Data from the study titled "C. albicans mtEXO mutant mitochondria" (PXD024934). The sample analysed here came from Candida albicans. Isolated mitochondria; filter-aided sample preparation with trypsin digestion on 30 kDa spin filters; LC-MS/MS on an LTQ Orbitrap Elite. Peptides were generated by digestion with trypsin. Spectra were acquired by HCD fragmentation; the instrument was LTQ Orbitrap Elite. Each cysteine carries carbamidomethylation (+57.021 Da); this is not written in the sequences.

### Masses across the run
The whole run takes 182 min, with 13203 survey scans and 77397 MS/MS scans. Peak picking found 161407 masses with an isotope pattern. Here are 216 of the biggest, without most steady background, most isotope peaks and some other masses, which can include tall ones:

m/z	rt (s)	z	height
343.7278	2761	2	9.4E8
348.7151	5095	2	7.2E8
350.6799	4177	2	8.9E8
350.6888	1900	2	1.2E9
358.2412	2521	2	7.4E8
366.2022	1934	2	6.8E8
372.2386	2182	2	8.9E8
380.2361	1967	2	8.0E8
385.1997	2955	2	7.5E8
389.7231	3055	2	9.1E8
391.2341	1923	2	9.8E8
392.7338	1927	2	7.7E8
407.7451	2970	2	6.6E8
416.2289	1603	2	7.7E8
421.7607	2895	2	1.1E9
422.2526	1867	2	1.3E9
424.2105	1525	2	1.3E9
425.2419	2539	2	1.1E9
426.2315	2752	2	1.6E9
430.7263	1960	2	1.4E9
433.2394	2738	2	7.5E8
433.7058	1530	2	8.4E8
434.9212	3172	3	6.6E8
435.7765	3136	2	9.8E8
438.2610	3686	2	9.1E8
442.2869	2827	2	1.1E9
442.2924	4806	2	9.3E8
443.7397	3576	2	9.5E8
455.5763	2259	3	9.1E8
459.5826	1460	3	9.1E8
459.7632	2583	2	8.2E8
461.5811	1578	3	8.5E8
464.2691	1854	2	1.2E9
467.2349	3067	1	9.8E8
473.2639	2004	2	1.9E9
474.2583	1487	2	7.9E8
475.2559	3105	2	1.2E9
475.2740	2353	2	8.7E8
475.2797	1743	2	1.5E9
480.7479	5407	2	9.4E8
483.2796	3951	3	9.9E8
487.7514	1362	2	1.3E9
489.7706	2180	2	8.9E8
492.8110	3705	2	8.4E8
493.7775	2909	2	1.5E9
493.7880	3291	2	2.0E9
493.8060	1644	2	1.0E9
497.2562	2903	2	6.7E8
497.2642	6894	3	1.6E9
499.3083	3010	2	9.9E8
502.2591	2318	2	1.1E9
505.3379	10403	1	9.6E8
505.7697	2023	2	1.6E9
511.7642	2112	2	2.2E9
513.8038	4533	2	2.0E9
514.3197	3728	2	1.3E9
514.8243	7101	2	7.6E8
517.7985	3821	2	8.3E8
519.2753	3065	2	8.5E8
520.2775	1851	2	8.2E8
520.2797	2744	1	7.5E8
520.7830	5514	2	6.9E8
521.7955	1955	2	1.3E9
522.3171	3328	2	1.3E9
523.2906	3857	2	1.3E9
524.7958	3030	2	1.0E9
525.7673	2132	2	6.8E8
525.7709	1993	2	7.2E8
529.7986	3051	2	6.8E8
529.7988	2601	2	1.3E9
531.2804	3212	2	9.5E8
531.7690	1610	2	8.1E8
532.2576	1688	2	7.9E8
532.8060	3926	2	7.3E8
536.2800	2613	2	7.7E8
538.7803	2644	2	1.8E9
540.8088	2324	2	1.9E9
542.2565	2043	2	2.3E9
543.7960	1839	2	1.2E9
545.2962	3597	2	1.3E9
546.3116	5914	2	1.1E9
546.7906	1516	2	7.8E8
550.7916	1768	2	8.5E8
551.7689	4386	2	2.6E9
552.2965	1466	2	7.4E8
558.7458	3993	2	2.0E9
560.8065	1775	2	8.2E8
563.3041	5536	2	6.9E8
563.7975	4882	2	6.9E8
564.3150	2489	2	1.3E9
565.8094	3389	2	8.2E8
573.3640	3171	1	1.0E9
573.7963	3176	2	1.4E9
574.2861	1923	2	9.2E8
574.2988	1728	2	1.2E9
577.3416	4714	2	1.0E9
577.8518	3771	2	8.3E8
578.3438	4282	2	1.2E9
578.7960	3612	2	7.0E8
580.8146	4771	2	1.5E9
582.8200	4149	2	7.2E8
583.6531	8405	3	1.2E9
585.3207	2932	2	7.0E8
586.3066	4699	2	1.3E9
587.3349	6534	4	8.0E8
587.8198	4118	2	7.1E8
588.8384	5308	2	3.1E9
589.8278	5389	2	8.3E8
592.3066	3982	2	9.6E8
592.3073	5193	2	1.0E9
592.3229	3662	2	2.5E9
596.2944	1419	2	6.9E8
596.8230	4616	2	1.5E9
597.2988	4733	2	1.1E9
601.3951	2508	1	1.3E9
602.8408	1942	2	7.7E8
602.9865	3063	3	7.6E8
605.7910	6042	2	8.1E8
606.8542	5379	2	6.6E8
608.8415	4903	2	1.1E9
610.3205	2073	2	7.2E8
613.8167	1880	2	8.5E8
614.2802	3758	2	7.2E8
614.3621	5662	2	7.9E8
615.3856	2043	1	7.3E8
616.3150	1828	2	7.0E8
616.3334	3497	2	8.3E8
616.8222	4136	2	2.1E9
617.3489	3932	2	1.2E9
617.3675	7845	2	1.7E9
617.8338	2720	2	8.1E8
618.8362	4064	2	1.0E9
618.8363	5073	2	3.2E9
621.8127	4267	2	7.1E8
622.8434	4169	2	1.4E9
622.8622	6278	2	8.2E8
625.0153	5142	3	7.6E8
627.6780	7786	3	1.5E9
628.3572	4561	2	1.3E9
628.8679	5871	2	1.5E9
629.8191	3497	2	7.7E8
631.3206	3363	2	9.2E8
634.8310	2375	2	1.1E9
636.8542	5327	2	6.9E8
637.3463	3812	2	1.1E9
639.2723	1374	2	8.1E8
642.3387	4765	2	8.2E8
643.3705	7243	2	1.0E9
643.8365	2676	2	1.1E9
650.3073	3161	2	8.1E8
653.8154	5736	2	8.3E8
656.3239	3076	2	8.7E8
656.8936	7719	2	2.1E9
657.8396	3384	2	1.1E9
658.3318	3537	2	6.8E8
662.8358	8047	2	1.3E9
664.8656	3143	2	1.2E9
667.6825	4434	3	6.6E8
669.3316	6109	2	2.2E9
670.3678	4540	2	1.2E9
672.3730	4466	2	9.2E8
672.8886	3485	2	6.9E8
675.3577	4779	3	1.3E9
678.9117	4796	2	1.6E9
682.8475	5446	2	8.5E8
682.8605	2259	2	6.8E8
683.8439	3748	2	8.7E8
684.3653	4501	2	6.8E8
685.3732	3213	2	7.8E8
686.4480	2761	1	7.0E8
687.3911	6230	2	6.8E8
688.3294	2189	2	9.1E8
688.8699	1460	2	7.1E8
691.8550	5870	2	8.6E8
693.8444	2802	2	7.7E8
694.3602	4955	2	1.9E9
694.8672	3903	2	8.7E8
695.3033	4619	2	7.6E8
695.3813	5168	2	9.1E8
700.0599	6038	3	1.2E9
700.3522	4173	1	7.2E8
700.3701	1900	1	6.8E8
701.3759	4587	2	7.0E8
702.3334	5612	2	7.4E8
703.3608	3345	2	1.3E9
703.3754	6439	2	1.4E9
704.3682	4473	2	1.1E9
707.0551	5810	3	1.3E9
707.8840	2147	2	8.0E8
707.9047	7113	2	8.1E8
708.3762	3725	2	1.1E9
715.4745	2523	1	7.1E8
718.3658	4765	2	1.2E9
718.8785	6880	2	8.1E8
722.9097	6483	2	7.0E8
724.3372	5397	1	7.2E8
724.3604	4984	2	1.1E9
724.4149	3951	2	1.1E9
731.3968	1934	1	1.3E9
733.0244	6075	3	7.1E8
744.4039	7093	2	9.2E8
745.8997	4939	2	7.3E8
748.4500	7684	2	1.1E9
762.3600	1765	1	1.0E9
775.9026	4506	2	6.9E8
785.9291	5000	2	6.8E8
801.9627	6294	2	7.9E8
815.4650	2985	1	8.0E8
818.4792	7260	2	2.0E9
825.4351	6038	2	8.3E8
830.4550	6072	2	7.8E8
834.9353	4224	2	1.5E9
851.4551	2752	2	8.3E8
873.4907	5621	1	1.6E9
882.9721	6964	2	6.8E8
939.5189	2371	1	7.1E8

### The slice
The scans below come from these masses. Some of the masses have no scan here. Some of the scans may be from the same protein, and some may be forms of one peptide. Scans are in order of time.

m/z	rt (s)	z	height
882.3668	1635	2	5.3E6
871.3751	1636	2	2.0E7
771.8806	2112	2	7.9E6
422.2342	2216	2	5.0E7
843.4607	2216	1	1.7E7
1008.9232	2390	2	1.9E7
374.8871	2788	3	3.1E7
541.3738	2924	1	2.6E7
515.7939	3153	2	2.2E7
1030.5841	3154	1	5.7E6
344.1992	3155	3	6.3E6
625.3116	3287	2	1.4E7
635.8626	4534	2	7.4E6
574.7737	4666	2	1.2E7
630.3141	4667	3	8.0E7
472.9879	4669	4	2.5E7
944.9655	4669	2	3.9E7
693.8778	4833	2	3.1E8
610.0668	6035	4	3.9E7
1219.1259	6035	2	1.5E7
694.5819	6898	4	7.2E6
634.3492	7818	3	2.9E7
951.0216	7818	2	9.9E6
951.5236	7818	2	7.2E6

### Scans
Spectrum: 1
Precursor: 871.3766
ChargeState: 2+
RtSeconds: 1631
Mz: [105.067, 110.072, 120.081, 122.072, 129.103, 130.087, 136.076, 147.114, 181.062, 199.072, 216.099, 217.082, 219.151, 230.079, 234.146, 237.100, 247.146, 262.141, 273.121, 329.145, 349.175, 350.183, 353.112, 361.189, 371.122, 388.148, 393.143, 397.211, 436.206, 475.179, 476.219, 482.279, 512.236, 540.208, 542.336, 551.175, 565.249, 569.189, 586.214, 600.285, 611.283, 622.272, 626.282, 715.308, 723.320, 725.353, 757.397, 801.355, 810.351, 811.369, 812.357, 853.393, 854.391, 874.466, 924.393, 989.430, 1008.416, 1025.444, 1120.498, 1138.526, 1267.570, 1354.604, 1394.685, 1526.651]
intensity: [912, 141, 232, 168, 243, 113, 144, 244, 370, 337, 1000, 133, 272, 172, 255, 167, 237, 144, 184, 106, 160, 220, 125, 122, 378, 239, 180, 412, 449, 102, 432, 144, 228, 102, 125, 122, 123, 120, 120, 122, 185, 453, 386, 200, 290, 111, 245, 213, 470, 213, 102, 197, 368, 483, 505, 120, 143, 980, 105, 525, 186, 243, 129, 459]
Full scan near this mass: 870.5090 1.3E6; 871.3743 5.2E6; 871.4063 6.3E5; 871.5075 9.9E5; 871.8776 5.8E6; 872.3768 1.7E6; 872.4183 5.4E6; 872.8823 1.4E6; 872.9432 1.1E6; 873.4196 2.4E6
Assignment: SQGDSELTNSTGESSDK, probability 99%
From: Mitochondrial 54S ribosomal protein YmL40 (MRPL40, Q5A6S0)
Assignments: 129.103 y1-H2O+, 130.087 y1-NH3+, 147.114 y1+, 199.072 b2-NH3+, 216.099 b2+, 217.082 int. SE, 262.141 y2+, 273.121 b3+, 349.175 y3+, 371.122 b4-NH3+, 388.148 b4+, 436.206 y4+, 475.179 b5+, 565.249 y5+, 586.214 b6-H2O+, 622.272 y6+, 723.320 y7+, 810.351 y8+, 924.393 y9+, 1008.416 y10-NH3+, 1025.444 y10+, 1138.526 y11+, 1267.570 y12+, 1354.604 y13+, 1526.651 y15+

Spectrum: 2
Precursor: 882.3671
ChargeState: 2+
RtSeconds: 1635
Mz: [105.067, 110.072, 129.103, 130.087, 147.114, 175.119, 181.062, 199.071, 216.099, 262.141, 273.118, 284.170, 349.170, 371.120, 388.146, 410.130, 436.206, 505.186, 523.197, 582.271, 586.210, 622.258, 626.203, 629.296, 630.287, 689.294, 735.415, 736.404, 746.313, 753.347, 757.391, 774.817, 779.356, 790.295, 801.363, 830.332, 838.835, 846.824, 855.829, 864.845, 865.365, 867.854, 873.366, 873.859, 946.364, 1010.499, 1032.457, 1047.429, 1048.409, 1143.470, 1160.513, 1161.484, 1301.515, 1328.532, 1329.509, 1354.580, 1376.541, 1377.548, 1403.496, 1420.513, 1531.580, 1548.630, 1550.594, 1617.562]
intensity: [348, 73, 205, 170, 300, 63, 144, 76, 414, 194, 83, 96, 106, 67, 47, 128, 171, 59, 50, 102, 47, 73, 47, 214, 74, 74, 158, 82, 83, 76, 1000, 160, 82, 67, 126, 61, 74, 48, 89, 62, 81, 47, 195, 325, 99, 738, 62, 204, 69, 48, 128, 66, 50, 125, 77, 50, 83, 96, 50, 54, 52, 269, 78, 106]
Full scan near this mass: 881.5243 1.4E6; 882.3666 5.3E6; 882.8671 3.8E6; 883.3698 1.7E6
Compared with scan 1, the neutral mass is about 21.98 Da heavier. The peaks in common include that scan's b2+, b3+, b4+, y1+, y2+, y3+ and y4+. Moved by the same mass: that scan's y9+ to 946.364, y10+ to 1047.429, y11+ to 1160.513, y15+ to 1548.630.
Assignment: SQGDSELTNSTGESSDK with a sodium ion in place of a proton (+21.982 Da) (unlocalised), probability 90%
From: Mitochondrial 54S ribosomal protein YmL40 (MRPL40, Q5A6S0)
Assignments: 129.103 y1-H2O+, 130.087 y1-NH3+, 147.114 y1+, 199.071 b2-NH3+, 216.099 b2+, 262.141 y2+, 273.118 b3+, 349.170 y3+, 371.120 b4-NH3+, 388.146 b4+, 436.206 y4+, 586.210 b6-H2O+, 746.313 y14++, 774.817 y15++, 830.332 y16-NH3++, 873.366 prec-H2O++, 873.859 prec-NH3++, 946.364 y9+, 1047.429 y10+, 1143.470 y11-NH3+, 1160.513 y11+, 1328.532 b13+, 1548.630 y15+

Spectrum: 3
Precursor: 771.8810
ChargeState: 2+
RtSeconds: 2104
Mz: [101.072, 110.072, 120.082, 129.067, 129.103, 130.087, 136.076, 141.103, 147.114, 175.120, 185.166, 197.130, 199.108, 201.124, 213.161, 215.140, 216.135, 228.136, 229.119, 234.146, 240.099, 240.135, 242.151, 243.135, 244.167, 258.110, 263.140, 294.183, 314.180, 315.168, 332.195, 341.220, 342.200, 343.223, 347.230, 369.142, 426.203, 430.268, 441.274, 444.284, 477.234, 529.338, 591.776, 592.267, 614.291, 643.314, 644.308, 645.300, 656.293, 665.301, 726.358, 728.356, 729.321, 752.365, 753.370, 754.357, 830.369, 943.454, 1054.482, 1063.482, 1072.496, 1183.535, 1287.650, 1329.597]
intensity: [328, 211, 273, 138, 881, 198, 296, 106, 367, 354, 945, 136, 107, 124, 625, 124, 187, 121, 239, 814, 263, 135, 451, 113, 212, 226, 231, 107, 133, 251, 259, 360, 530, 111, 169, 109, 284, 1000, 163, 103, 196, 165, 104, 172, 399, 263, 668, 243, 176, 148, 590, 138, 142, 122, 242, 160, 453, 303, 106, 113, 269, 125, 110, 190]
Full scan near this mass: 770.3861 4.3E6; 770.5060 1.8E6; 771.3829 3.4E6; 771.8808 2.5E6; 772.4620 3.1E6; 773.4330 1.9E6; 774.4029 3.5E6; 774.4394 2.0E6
Assignment: VLEQEITDHNESK as its M+1 isotope, probability 99%
From: Uso6p (USO6, A0A1D8PK69)
Assignments: 101.072 Q immonium, 110.072 H immonium, 129.103 y1-H2O+, 130.087 y1-NH3+, 147.114 y1+, 185.166 a2+, 213.161 b2+, 216.135 y2-H2O+, 234.146 y2+, 477.234 y4+, 591.776 y10-H2O++, 592.267 y10-NH3++, 614.291 y5+, 656.293 y11-H2O++, 665.301 y11++, 729.321 y6+, 830.369 y7+, 943.454 y8+, 1054.482 y9-H2O+, 1072.496 y9+, 1183.535 y10-NH3+, 1329.597 y11+

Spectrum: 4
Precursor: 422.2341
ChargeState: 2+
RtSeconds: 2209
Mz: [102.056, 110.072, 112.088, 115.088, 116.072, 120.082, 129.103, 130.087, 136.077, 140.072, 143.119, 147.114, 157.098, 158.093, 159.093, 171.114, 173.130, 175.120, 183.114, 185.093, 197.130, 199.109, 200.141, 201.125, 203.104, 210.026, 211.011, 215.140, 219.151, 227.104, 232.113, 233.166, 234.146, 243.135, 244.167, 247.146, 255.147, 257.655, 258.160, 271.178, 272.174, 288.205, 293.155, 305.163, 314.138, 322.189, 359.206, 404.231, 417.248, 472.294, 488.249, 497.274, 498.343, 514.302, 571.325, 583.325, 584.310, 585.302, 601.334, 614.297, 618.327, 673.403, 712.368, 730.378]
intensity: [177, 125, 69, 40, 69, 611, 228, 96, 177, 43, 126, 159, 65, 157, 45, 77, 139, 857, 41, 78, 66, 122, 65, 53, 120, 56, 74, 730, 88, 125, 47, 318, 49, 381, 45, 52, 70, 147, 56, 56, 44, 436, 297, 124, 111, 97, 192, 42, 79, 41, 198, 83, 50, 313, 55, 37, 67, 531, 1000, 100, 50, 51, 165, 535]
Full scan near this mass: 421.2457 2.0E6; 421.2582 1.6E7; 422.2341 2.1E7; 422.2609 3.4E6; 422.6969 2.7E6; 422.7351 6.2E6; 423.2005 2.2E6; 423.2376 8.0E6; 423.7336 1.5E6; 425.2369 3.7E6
Assignment: IESPELR, probability 98%
From: Mitochondrial 54S ribosomal protein YmL40 (MRPL40, Q5A6S0)
Assignments: 102.056 E immonium, 112.088 R-NH3 immonium, 157.098 int. SP-CO, 158.093 y1-NH3+, 175.120 y1+, 185.093 int. SP, 199.109 int. PE-CO, 215.140 a2+, 227.104 int. PE, 243.135 b2+, 257.655 y4++, 271.178 y2-NH3+, 288.205 y2+, 314.138 int. ESP, 417.248 y3+, 497.274 y4-NH3+, 514.302 y4+, 583.325 y5-H2O+, 584.310 y5-NH3+, 601.334 y5+, 712.368 y6-H2O+, 730.378 y6+

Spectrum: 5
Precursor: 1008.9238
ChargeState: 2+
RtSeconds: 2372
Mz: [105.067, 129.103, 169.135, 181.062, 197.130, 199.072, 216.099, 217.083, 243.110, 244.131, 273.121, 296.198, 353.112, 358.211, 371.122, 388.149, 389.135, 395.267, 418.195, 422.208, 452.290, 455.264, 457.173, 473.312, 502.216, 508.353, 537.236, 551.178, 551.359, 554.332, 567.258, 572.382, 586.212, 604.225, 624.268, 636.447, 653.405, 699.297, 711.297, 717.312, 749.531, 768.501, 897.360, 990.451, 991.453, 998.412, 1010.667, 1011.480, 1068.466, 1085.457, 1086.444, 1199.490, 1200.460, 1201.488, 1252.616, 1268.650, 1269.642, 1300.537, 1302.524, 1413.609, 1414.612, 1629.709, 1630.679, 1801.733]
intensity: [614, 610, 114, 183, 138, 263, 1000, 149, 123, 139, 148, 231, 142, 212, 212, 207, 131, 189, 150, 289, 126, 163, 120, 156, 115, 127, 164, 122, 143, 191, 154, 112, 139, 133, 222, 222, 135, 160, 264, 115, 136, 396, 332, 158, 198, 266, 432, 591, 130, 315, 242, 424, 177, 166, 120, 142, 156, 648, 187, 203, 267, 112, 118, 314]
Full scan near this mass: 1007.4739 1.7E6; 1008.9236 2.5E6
Compared with scan 1, the neutral mass is about 275.09 Da heavier. The peaks in common include that scan's b2+, b3+ and b4+. Moved by the same mass: scan 1's y1+ to 422.208 (y4+ here), y2+ to 537.236 (y5+ here), y3+ to 624.268 (y6+ here), y4+ to 711.297 (y7+ here), y6+ to 897.360 (y9+ here).
Assignment: SQGDSELTNSTGESSDKGSM, probability 99%
From: Mitochondrial 54S ribosomal protein YmL40 (MRPL40, Q5A6S0)
Assignments: 199.072 b2-NH3+, 216.099 b2+, 217.083 int. SE, 244.131 int. DK, 273.121 b3+, 371.122 b4-NH3+, 388.149 b4+, 389.135 int. GDSE, 418.195 int. SSDK, 422.208 y4+, 457.173 b5-H2O+, 537.236 y5+, 586.212 b6-H2O+, 604.225 b6+, 624.268 y6+, 699.297 b7-H2O+, 711.297 y7+, 717.312 b7+, 897.360 y9+, 998.412 y10+, 1085.457 y11+, 1199.490 y12+, 1300.537 y13+, 1413.609 y14+, 1414.612 y14+ isotope, 1629.709 y16+, 1801.733 y18+

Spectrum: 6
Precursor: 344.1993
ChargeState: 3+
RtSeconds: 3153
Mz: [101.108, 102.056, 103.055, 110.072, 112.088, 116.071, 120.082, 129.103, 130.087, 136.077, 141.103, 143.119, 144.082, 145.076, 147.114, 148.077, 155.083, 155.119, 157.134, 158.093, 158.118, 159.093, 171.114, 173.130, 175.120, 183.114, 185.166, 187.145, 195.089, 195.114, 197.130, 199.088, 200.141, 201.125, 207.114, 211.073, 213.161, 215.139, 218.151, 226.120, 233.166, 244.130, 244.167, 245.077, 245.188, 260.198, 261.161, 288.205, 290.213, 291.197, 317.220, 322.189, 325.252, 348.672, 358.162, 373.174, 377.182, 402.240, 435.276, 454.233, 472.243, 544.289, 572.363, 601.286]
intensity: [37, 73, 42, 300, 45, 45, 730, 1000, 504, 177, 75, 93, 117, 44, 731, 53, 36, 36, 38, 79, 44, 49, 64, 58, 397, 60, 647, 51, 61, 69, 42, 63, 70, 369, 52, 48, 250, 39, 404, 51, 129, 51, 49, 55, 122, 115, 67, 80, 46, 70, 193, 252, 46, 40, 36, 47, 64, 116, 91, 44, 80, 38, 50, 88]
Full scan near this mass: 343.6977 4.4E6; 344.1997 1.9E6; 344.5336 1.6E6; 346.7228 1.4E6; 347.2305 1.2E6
Assignment: DLKDELVAK, probability 99%
From: Uso6p (USO6, A0A1D8PK69)
Assignments: 101.108 K immonium, 102.056 E immonium, 129.103 y1-H2O+, 130.087 y1-NH3+, 147.114 y1+, 200.141 y2-H2O+, 201.125 a2+, 218.151 y2+, 317.220 y3+, 358.162 int. DEL, 373.174 int. KDE, 454.233 b4-H2O+, 472.243 b4+, 601.286 b5+

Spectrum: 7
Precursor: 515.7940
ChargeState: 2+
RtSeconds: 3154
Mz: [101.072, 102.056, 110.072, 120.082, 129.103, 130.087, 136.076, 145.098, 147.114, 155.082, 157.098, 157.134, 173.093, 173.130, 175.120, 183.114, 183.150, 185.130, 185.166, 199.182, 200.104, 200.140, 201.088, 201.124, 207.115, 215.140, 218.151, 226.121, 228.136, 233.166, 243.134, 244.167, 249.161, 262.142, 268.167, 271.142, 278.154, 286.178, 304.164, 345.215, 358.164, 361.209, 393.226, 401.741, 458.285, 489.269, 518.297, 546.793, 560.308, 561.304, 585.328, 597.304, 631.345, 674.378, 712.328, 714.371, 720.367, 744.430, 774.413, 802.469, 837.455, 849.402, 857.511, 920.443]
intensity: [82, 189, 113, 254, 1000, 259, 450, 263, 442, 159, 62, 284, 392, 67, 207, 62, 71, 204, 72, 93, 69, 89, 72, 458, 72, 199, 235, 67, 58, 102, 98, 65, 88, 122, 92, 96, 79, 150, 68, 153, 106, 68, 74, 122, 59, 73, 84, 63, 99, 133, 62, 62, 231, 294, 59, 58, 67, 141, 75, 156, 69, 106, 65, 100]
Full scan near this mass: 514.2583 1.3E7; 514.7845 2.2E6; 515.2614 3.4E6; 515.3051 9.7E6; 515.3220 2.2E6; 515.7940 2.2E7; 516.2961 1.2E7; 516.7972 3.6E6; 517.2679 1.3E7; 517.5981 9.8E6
Assignment: DLKDELVAK, probability 99%
From: Uso6p (USO6, A0A1D8PK69)
Assignments: 102.056 E immonium, 129.103 y1-H2O+, 130.087 y1-NH3+, 147.114 y1+, 200.140 y2-H2O+, 201.124 a2+, 218.151 y2+, 358.164 int. DEL, 393.226 y7-NH3++, 401.741 y7++, 458.285 y8++, 674.378 y6+, 714.371 b6+, 802.469 y7+
Further peaks fit a co-eluting peptide: TALLAAGAVDK, charge 2, m/z 515.31; its peaks: 173.093 b2+, 262.142 y2+, 286.178 b3+, 361.209 y3+, 489.269 y5+, 560.308 y6+, 631.345 y7+, 744.430 y8+, 857.511 y9+

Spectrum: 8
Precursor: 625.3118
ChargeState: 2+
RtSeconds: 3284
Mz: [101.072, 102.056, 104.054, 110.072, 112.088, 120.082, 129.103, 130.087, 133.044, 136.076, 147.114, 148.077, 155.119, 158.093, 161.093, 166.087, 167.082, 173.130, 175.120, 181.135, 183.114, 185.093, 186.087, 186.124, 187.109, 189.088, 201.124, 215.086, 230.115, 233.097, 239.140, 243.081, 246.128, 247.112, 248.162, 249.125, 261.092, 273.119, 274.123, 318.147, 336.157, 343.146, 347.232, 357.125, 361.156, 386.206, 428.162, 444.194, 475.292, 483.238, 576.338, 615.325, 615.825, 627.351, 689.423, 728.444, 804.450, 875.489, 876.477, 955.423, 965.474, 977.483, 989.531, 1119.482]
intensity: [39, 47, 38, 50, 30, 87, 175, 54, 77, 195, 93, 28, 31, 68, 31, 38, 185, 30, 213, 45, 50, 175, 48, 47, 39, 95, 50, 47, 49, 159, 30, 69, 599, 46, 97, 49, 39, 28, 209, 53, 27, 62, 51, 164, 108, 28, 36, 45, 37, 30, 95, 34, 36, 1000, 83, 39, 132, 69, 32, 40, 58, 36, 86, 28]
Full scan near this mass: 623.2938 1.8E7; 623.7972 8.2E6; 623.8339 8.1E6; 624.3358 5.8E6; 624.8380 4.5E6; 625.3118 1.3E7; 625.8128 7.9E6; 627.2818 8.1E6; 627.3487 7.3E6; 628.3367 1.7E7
Assignment: EMNADLTQVTK, probability 99%
From: Uso6p (USO6, A0A1D8PK69)
Assignments: 101.072 Q immonium, 102.056 a1+, 104.054 M immonium, 129.103 y1-H2O+, 130.087 y1-NH3+, 147.114 y1+, 233.097 a2+, 243.081 b2-H2O+, 248.162 y2+, 261.092 b2+, 347.232 y3+, 357.125 b3-H2O+, 428.162 b4-H2O+, 475.292 y4+, 576.338 y5+, 689.423 y6+, 804.450 y7+, 875.489 y8+, 989.531 y9+

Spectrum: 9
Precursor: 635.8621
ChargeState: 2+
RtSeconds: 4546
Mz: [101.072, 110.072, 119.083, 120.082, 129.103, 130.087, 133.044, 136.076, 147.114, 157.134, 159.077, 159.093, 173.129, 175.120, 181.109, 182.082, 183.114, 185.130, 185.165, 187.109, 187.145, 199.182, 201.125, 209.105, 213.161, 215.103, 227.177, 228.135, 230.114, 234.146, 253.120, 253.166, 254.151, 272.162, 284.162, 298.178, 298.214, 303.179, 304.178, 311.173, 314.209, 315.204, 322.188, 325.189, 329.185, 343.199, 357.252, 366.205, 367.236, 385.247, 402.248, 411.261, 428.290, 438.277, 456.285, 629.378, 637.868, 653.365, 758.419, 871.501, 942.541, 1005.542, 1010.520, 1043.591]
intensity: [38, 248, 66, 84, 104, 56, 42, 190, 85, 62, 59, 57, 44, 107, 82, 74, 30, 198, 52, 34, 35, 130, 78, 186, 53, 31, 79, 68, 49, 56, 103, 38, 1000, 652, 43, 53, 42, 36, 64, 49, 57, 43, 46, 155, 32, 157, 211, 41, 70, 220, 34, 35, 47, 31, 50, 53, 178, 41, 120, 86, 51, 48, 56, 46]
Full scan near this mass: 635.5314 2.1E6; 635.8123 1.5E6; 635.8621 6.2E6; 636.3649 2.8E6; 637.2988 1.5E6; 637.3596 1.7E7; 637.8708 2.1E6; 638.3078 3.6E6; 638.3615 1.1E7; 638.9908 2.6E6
Assignment: LNTAIEQVVAGR, probability 90%
From: Uso6p (USO6, A0A1D8PK69)
Assignments: 101.072 Q immonium, 175.120 y1+, 228.135 b2+, 303.179 y3+, 311.173 b3-H2O+, 329.185 b3+, 402.248 y4+, 629.378 y6+, 758.419 y7+, 871.501 y8+, 942.541 y9+, 1043.591 y10+

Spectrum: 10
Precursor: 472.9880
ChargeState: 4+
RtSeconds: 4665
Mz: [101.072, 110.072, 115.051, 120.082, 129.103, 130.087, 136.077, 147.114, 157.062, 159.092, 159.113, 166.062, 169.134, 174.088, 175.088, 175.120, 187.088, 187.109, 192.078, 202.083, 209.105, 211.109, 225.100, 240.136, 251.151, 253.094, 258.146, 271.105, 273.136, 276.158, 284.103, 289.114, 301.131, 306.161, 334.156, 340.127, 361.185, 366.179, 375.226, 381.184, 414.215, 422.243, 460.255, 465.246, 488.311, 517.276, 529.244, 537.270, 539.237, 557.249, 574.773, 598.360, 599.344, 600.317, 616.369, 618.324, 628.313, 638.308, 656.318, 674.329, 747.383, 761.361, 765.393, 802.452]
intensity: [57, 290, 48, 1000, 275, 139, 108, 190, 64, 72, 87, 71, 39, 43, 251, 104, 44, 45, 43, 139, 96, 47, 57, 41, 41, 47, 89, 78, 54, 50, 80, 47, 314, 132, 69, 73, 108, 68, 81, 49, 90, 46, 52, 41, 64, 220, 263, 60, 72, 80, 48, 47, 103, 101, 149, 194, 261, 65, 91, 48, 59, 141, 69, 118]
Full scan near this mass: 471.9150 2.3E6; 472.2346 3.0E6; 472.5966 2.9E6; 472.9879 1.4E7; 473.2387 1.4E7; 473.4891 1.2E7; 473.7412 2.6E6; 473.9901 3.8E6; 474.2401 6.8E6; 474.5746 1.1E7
Assignment: YHLDVLSNSVSHDFQK, probability 99%
From: Mitochondrial 54S ribosomal protein YmL40 (MRPL40, Q5A6S0)
Assignments: 101.072 Q immonium, 110.072 H immonium, 120.082 F immonium, 129.103 y1-H2O+, 130.087 y1-NH3+, 136.077 Y immonium, 147.114 y1+, 159.113 int. SV-CO, 174.088 int. SN-CO, 187.109 int. SV, 202.083 int. SN, 225.100 int. SH, 251.151 int. HL, 253.094 int. HD, 258.146 y2-NH3+, 271.105 int. SNS-H2O, 273.136 a2+, 289.114 int. SNS, 301.131 b2+, 340.127 int. SHD, 366.179 int. HLD, 381.184 y6++, 414.215 b3+, 422.243 y3+, 465.246 int. HLDV, 529.244 b4+, 537.270 y4+, 574.773 y10++, 600.317 a5+, 628.313 b5+, 656.318 y5-H2O+, 674.329 y5+, 761.361 y6+

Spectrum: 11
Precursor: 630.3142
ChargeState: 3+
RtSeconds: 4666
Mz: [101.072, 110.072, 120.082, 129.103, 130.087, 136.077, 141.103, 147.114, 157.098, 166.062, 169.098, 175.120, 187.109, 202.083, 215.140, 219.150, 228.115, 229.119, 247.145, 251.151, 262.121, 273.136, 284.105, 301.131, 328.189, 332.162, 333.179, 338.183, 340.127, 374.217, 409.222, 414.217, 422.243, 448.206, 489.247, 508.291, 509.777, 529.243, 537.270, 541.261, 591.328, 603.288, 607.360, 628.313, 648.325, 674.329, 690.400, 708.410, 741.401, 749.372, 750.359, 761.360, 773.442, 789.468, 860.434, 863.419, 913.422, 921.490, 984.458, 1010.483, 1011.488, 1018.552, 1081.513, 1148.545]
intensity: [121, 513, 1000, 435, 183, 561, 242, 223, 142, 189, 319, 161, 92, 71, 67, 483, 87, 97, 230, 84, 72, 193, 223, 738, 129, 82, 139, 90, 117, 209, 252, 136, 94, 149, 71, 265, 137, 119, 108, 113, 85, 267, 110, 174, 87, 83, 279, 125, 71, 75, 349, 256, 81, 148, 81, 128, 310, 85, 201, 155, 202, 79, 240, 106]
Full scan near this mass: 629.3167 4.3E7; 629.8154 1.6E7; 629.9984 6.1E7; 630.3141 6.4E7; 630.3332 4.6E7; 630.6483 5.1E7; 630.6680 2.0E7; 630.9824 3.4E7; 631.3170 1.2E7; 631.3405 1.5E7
Same neutral mass as scan 10, in a different charge state and at about the same time. Recurring here: that scan's b3+, b4+, b5+, y1+, y3+, y4+, y5+ and y6+.
Assignment: YHLDVLSNSVSHDFQK, probability 99%
From: Mitochondrial 54S ribosomal protein YmL40 (MRPL40, Q5A6S0)
Assignments: 101.072 Q immonium, 110.072 H immonium, 120.082 F immonium, 129.103 y1-H2O+, 130.087 y1-NH3+, 136.077 Y immonium, 147.114 y1+, 273.136 a2+, 301.131 b2+, 328.189 int. LDV, 340.127 int. SHD, 414.217 b3+, 422.243 y3+, 529.243 b4+, 537.270 y4+, 628.313 b5+, 674.329 y5+, 741.401 b6+, 761.360 y6+, 860.434 y7+, 1011.488 b9-H2O+, 1148.545 y10+

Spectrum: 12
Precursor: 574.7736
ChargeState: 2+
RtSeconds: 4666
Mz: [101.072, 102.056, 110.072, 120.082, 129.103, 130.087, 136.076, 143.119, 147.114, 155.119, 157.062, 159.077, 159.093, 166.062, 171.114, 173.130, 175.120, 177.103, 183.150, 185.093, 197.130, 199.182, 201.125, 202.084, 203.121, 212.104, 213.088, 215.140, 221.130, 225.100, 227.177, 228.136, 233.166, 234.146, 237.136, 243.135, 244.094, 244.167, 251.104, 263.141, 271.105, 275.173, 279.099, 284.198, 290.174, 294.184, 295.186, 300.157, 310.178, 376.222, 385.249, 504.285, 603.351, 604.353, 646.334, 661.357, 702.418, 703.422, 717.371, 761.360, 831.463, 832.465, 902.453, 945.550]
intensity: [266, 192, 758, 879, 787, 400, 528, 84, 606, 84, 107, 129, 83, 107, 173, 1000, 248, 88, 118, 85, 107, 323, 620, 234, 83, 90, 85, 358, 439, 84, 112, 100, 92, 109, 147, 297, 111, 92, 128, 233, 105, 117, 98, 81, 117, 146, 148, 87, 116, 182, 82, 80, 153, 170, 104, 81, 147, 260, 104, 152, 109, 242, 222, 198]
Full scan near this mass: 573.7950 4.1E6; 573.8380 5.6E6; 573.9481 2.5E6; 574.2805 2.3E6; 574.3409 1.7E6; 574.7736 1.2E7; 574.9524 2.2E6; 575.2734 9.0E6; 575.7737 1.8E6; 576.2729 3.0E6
Assignment: SNSVSHDFQK, probability 40%
From: Mitochondrial 54S ribosomal protein YmL40 (MRPL40, Q5A6S0), if the peptide is right
Assignments: 101.072 Q immonium, 110.072 H immonium, 120.082 F immonium, 129.103 y1-H2O+, 130.087 y1-NH3+, 147.114 y1+, 202.084 b2+, 271.105 b3-H2O+, 275.173 y2+, 761.360 y6+

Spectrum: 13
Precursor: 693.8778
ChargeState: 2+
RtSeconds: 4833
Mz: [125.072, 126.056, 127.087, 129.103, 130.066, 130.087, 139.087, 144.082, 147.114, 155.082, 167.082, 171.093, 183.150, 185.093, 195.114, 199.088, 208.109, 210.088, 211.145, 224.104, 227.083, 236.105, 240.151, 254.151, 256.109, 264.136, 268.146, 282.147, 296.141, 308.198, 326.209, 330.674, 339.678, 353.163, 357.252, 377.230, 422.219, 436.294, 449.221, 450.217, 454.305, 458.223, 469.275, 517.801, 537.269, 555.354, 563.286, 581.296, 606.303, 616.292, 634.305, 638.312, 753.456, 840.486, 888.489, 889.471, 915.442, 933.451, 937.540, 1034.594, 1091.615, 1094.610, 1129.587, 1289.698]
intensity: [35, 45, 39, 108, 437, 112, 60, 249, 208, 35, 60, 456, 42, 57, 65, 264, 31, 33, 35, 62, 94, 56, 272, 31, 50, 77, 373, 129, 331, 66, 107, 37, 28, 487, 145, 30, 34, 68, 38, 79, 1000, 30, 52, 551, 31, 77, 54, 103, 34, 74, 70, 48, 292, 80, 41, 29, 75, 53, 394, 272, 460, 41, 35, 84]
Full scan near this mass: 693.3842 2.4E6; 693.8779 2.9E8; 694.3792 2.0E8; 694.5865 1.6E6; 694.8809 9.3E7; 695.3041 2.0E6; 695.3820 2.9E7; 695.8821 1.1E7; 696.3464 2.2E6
Assignment: unidentified

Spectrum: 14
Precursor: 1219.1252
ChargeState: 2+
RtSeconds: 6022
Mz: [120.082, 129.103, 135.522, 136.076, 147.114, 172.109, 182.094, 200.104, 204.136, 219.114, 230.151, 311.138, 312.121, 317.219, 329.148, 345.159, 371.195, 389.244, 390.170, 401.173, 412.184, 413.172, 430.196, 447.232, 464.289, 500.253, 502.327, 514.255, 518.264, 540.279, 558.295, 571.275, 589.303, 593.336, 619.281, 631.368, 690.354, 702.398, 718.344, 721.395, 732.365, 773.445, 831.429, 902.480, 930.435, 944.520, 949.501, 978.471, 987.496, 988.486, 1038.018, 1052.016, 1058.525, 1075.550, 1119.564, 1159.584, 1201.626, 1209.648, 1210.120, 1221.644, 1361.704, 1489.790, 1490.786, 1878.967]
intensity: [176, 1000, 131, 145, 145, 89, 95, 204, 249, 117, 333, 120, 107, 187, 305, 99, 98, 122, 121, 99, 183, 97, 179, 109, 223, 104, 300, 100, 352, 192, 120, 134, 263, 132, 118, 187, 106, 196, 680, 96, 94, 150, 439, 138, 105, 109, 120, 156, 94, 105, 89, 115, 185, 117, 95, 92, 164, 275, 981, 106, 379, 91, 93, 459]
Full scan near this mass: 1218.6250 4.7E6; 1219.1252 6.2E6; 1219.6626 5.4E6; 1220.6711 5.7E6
Assignment: QAETKPEYKPLSDEVQEFIGK as its M+1 isotope, probability 99%
From: Mitochondrial 54S ribosomal protein YmL40 (MRPL40, Q5A6S0)
Assignments: 120.082 F immonium, 129.103 y1-H2O+, 136.076 Y immonium, 147.114 y1+, 172.109 a2+, 182.094 b2-H2O+, 200.104 b2+, 204.136 y2+, 230.151 int. TK, 311.138 b3-H2O+, 312.121 b3-NH3+, 317.219 y3+, 329.148 b3+, 390.170 int. PEY, 412.184 b4-H2O+, 413.172 b4-NH3+, 430.196 b4+, 464.289 y4+, 518.264 int. KPEY, 540.279 b5-H2O+, 558.295 b5+, 593.336 y5+, 721.395 y6+, 930.435 b8-NH3+, 949.501 y8+, 978.471 b17-NH3++, 1052.016 b18-NH3++, 1058.525 b9-NH3+, 1075.550 b9+, 1210.120 prec-NH3++, 1361.704 y12+, 1489.790 y13+, 1490.786 y13+ isotope, 1878.967 y16+

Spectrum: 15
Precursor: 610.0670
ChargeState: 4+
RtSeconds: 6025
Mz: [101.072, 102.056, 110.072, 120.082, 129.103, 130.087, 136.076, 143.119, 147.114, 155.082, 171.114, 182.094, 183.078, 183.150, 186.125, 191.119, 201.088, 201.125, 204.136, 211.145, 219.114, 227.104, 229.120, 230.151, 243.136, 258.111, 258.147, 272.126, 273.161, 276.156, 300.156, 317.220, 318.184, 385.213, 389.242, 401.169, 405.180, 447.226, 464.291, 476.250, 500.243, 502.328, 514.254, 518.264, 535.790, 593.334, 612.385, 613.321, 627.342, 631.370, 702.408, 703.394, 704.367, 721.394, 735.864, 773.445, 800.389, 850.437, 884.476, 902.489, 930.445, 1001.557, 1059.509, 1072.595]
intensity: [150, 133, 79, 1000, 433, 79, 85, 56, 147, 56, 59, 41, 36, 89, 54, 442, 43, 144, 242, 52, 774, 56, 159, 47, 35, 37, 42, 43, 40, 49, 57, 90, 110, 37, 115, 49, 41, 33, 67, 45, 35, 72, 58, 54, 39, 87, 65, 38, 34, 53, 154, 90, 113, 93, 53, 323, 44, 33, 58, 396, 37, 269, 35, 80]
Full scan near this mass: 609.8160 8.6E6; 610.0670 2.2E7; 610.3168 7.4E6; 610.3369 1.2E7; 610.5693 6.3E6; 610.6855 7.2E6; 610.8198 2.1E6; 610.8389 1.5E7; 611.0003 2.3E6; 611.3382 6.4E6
Assignment: QAETKPEYKPLSDEVQEFIGK as its M+1 isotope, probability 90%
From: Mitochondrial 54S ribosomal protein YmL40 (MRPL40, Q5A6S0)
Assignments: 101.072 a1+, 102.056 E immonium, 120.082 F immonium, 129.103 y1-H2O+, 130.087 y1-NH3+, 136.076 Y immonium, 147.114 y1+, 182.094 b2-H2O+, 183.078 b2-NH3+, 186.125 y2-H2O+, 204.136 y2+, 317.220 y3+, 318.184 int. FIG, 405.180 int. QEF, 447.226 int. EFIG, 464.291 y4+, 518.264 int. KPEY, 593.334 y5+, 704.367 y6-NH3+, 721.394 y6+, 735.864 b13-NH3++, 800.389 b14-NH3++

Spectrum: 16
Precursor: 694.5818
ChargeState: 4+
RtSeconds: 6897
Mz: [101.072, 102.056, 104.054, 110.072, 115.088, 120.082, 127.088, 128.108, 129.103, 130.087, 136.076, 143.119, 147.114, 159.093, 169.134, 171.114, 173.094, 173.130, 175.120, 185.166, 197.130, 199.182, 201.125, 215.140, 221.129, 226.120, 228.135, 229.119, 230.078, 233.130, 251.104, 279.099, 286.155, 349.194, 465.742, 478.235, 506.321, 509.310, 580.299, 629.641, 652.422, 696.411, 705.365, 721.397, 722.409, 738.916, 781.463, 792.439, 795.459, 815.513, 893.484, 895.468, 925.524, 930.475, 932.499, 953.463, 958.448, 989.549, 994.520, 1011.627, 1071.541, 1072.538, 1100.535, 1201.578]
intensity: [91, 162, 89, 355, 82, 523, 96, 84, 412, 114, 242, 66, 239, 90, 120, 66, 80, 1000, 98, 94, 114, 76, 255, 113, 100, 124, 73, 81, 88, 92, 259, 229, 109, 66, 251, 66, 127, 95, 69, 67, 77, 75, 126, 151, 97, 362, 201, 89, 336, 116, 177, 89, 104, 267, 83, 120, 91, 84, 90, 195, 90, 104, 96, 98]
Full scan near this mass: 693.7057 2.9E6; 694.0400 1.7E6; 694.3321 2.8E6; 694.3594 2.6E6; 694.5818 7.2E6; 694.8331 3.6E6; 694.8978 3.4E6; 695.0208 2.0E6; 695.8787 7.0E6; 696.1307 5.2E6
Assignment: SIDNDSDVIKEEEVTFDDDVFSKK as its M+1 isotope, probability 85%
From: Uso6p (USO6, A0A1D8PK69)
Assignments: 102.056 E immonium, 120.082 F immonium, 129.103 y1-H2O+, 130.087 y1-NH3+, 147.114 y1+, 173.130 a2+, 201.125 b2+, 509.310 y4+, 953.463 y8+, 1100.535 y9+, 1201.578 y10+

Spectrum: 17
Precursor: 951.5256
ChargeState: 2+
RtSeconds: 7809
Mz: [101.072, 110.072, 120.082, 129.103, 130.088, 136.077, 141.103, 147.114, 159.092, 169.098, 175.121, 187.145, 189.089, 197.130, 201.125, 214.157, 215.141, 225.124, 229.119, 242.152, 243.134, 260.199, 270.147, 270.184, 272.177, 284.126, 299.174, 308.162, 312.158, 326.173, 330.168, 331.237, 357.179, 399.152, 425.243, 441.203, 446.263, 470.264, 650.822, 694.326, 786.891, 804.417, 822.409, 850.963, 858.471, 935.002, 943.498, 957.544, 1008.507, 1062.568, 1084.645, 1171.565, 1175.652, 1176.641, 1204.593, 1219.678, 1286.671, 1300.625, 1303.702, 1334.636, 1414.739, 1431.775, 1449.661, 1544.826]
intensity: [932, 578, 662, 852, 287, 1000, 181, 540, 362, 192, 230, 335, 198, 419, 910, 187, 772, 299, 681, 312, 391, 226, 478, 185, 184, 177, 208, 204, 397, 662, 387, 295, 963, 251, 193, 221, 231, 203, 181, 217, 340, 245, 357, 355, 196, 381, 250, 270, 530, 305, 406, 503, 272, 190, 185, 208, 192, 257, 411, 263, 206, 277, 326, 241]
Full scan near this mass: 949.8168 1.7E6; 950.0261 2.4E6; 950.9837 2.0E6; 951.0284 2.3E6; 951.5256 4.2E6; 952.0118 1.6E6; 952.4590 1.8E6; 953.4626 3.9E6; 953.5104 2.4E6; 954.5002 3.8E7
Assignment: DLQIQQLTDELSELKK as its M+1 isotope, probability 90%
From: Uso6p (USO6, A0A1D8PK69)
Assignments: 101.072 Q immonium, 129.103 y1-H2O+, 130.088 y1-NH3+, 147.114 y1+, 201.125 a2+, 229.119 b2+, 312.158 int. LTD-H2O, 330.168 int. LTD, 357.179 b3+, 470.264 b4+, 943.498 y8-H2O+, 1062.568 y9+, 1175.652 y10+, 1286.671 y11-NH3+, 1303.702 y11+, 1414.739 y12-NH3+, 1431.775 y12+

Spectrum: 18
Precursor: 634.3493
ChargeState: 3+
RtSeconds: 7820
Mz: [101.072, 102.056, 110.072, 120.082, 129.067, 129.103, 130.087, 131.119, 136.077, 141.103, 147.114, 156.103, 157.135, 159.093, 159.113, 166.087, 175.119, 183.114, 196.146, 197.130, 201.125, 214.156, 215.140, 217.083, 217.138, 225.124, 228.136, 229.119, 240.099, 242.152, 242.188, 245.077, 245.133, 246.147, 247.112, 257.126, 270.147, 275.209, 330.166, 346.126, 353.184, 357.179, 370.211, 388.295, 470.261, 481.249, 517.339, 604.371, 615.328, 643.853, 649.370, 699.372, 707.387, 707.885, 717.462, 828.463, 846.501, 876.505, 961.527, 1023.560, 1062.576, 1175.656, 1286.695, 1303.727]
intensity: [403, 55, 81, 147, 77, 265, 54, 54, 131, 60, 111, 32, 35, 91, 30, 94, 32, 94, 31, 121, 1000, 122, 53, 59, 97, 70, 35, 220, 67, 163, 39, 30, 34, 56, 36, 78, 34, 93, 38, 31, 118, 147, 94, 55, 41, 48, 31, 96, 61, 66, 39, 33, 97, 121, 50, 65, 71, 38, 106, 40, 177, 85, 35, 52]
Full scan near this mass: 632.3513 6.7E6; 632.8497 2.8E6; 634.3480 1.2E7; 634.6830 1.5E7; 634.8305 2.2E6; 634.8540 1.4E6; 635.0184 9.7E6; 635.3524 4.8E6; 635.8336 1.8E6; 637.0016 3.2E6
Assignment: DLQIQQLTDELSELKK, probability 99%
From: Uso6p (USO6, A0A1D8PK69)
Assignments: 101.072 Q immonium, 102.056 E immonium, 129.103 y1-H2O+, 130.087 y1-NH3+, 147.114 y1+, 197.130 int. LT-H2O, 201.125 a2+, 214.156 int. LQ-CO, 215.140 int. LT, 217.083 int. TD, 229.119 b2+, 242.152 int. LQ, 242.188 int. LK, 245.077 int. DE, 257.126 int. QQ, 275.209 y2+, 330.166 int. LTD, 346.126 int. TDE, 357.179 b3+, 370.211 int. QIQ, 388.295 y3+, 470.261 b4+, 517.339 y4+, 604.371 y5+, 643.853 y11-NH3++, 707.387 y12-H2O++, 707.885 y12-NH3++, 717.462 y6+, 846.501 y7+, 961.527 y8+, 1062.576 y9+, 1175.656 y10+, 1286.695 y11-NH3+, 1303.727 y11+

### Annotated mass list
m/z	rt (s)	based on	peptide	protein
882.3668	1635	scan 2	SQGDSELTNSTGESSDK with a sodium ion in place of a proton (+21.982 Da) (unlocalised)	MRPL40
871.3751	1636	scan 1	SQGDSELTNSTGESSDK	MRPL40
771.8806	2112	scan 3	VLEQEITDHNESK as its M+1 isotope	USO6
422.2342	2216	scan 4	IESPELR	MRPL40
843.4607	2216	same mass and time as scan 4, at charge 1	IESPELR	MRPL40
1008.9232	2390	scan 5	SQGDSELTNSTGESSDKGSM	MRPL40
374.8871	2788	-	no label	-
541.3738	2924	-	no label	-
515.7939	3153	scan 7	DLKDELVAK	USO6
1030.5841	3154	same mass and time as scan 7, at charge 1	DLKDELVAK	USO6
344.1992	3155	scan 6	DLKDELVAK	USO6
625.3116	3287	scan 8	EMNADLTQVTK	USO6
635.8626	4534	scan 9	LNTAIEQVVAGR	USO6
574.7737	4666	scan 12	SNSVSHDFQK (only a guess)	MRPL40, if the peptide is right
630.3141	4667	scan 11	YHLDVLSNSVSHDFQK	MRPL40
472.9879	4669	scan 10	YHLDVLSNSVSHDFQK	MRPL40
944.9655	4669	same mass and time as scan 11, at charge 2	YHLDVLSNSVSHDFQK	MRPL40
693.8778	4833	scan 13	no label	-
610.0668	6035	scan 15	QAETKPEYKPLSDEVQEFIGK as its M+1 isotope	MRPL40
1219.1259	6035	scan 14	QAETKPEYKPLSDEVQEFIGK as its M+1 isotope	MRPL40
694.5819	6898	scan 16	SIDNDSDVIKEEEVTFDDDVFSKK as its M+1 isotope	USO6
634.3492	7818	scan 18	DLQIQQLTDELSELKK	USO6
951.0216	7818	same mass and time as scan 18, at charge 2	DLQIQQLTDELSELKK	USO6
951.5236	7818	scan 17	DLQIQQLTDELSELKK as its M+1 isotope	USO6

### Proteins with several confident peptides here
- Scans 1, 2, 4, 5, 10, 11, 14 and 15: 5 peptides of Mitochondrial 54S ribosomal protein YmL40 (MRPL40, Q5A6S0). These scans cover residues 258-278, 287-309 and 319-338 of its 338 residues. Scan 12 may belong here too.
- Scans 3, 6, 7, 8, 9, 16, 17 and 18: 6 peptides of Uso6p (USO6, A0A1D8PK69). These scans cover residues 155-195, 260-270, 305-313 and 373-396 of its 1130 residues.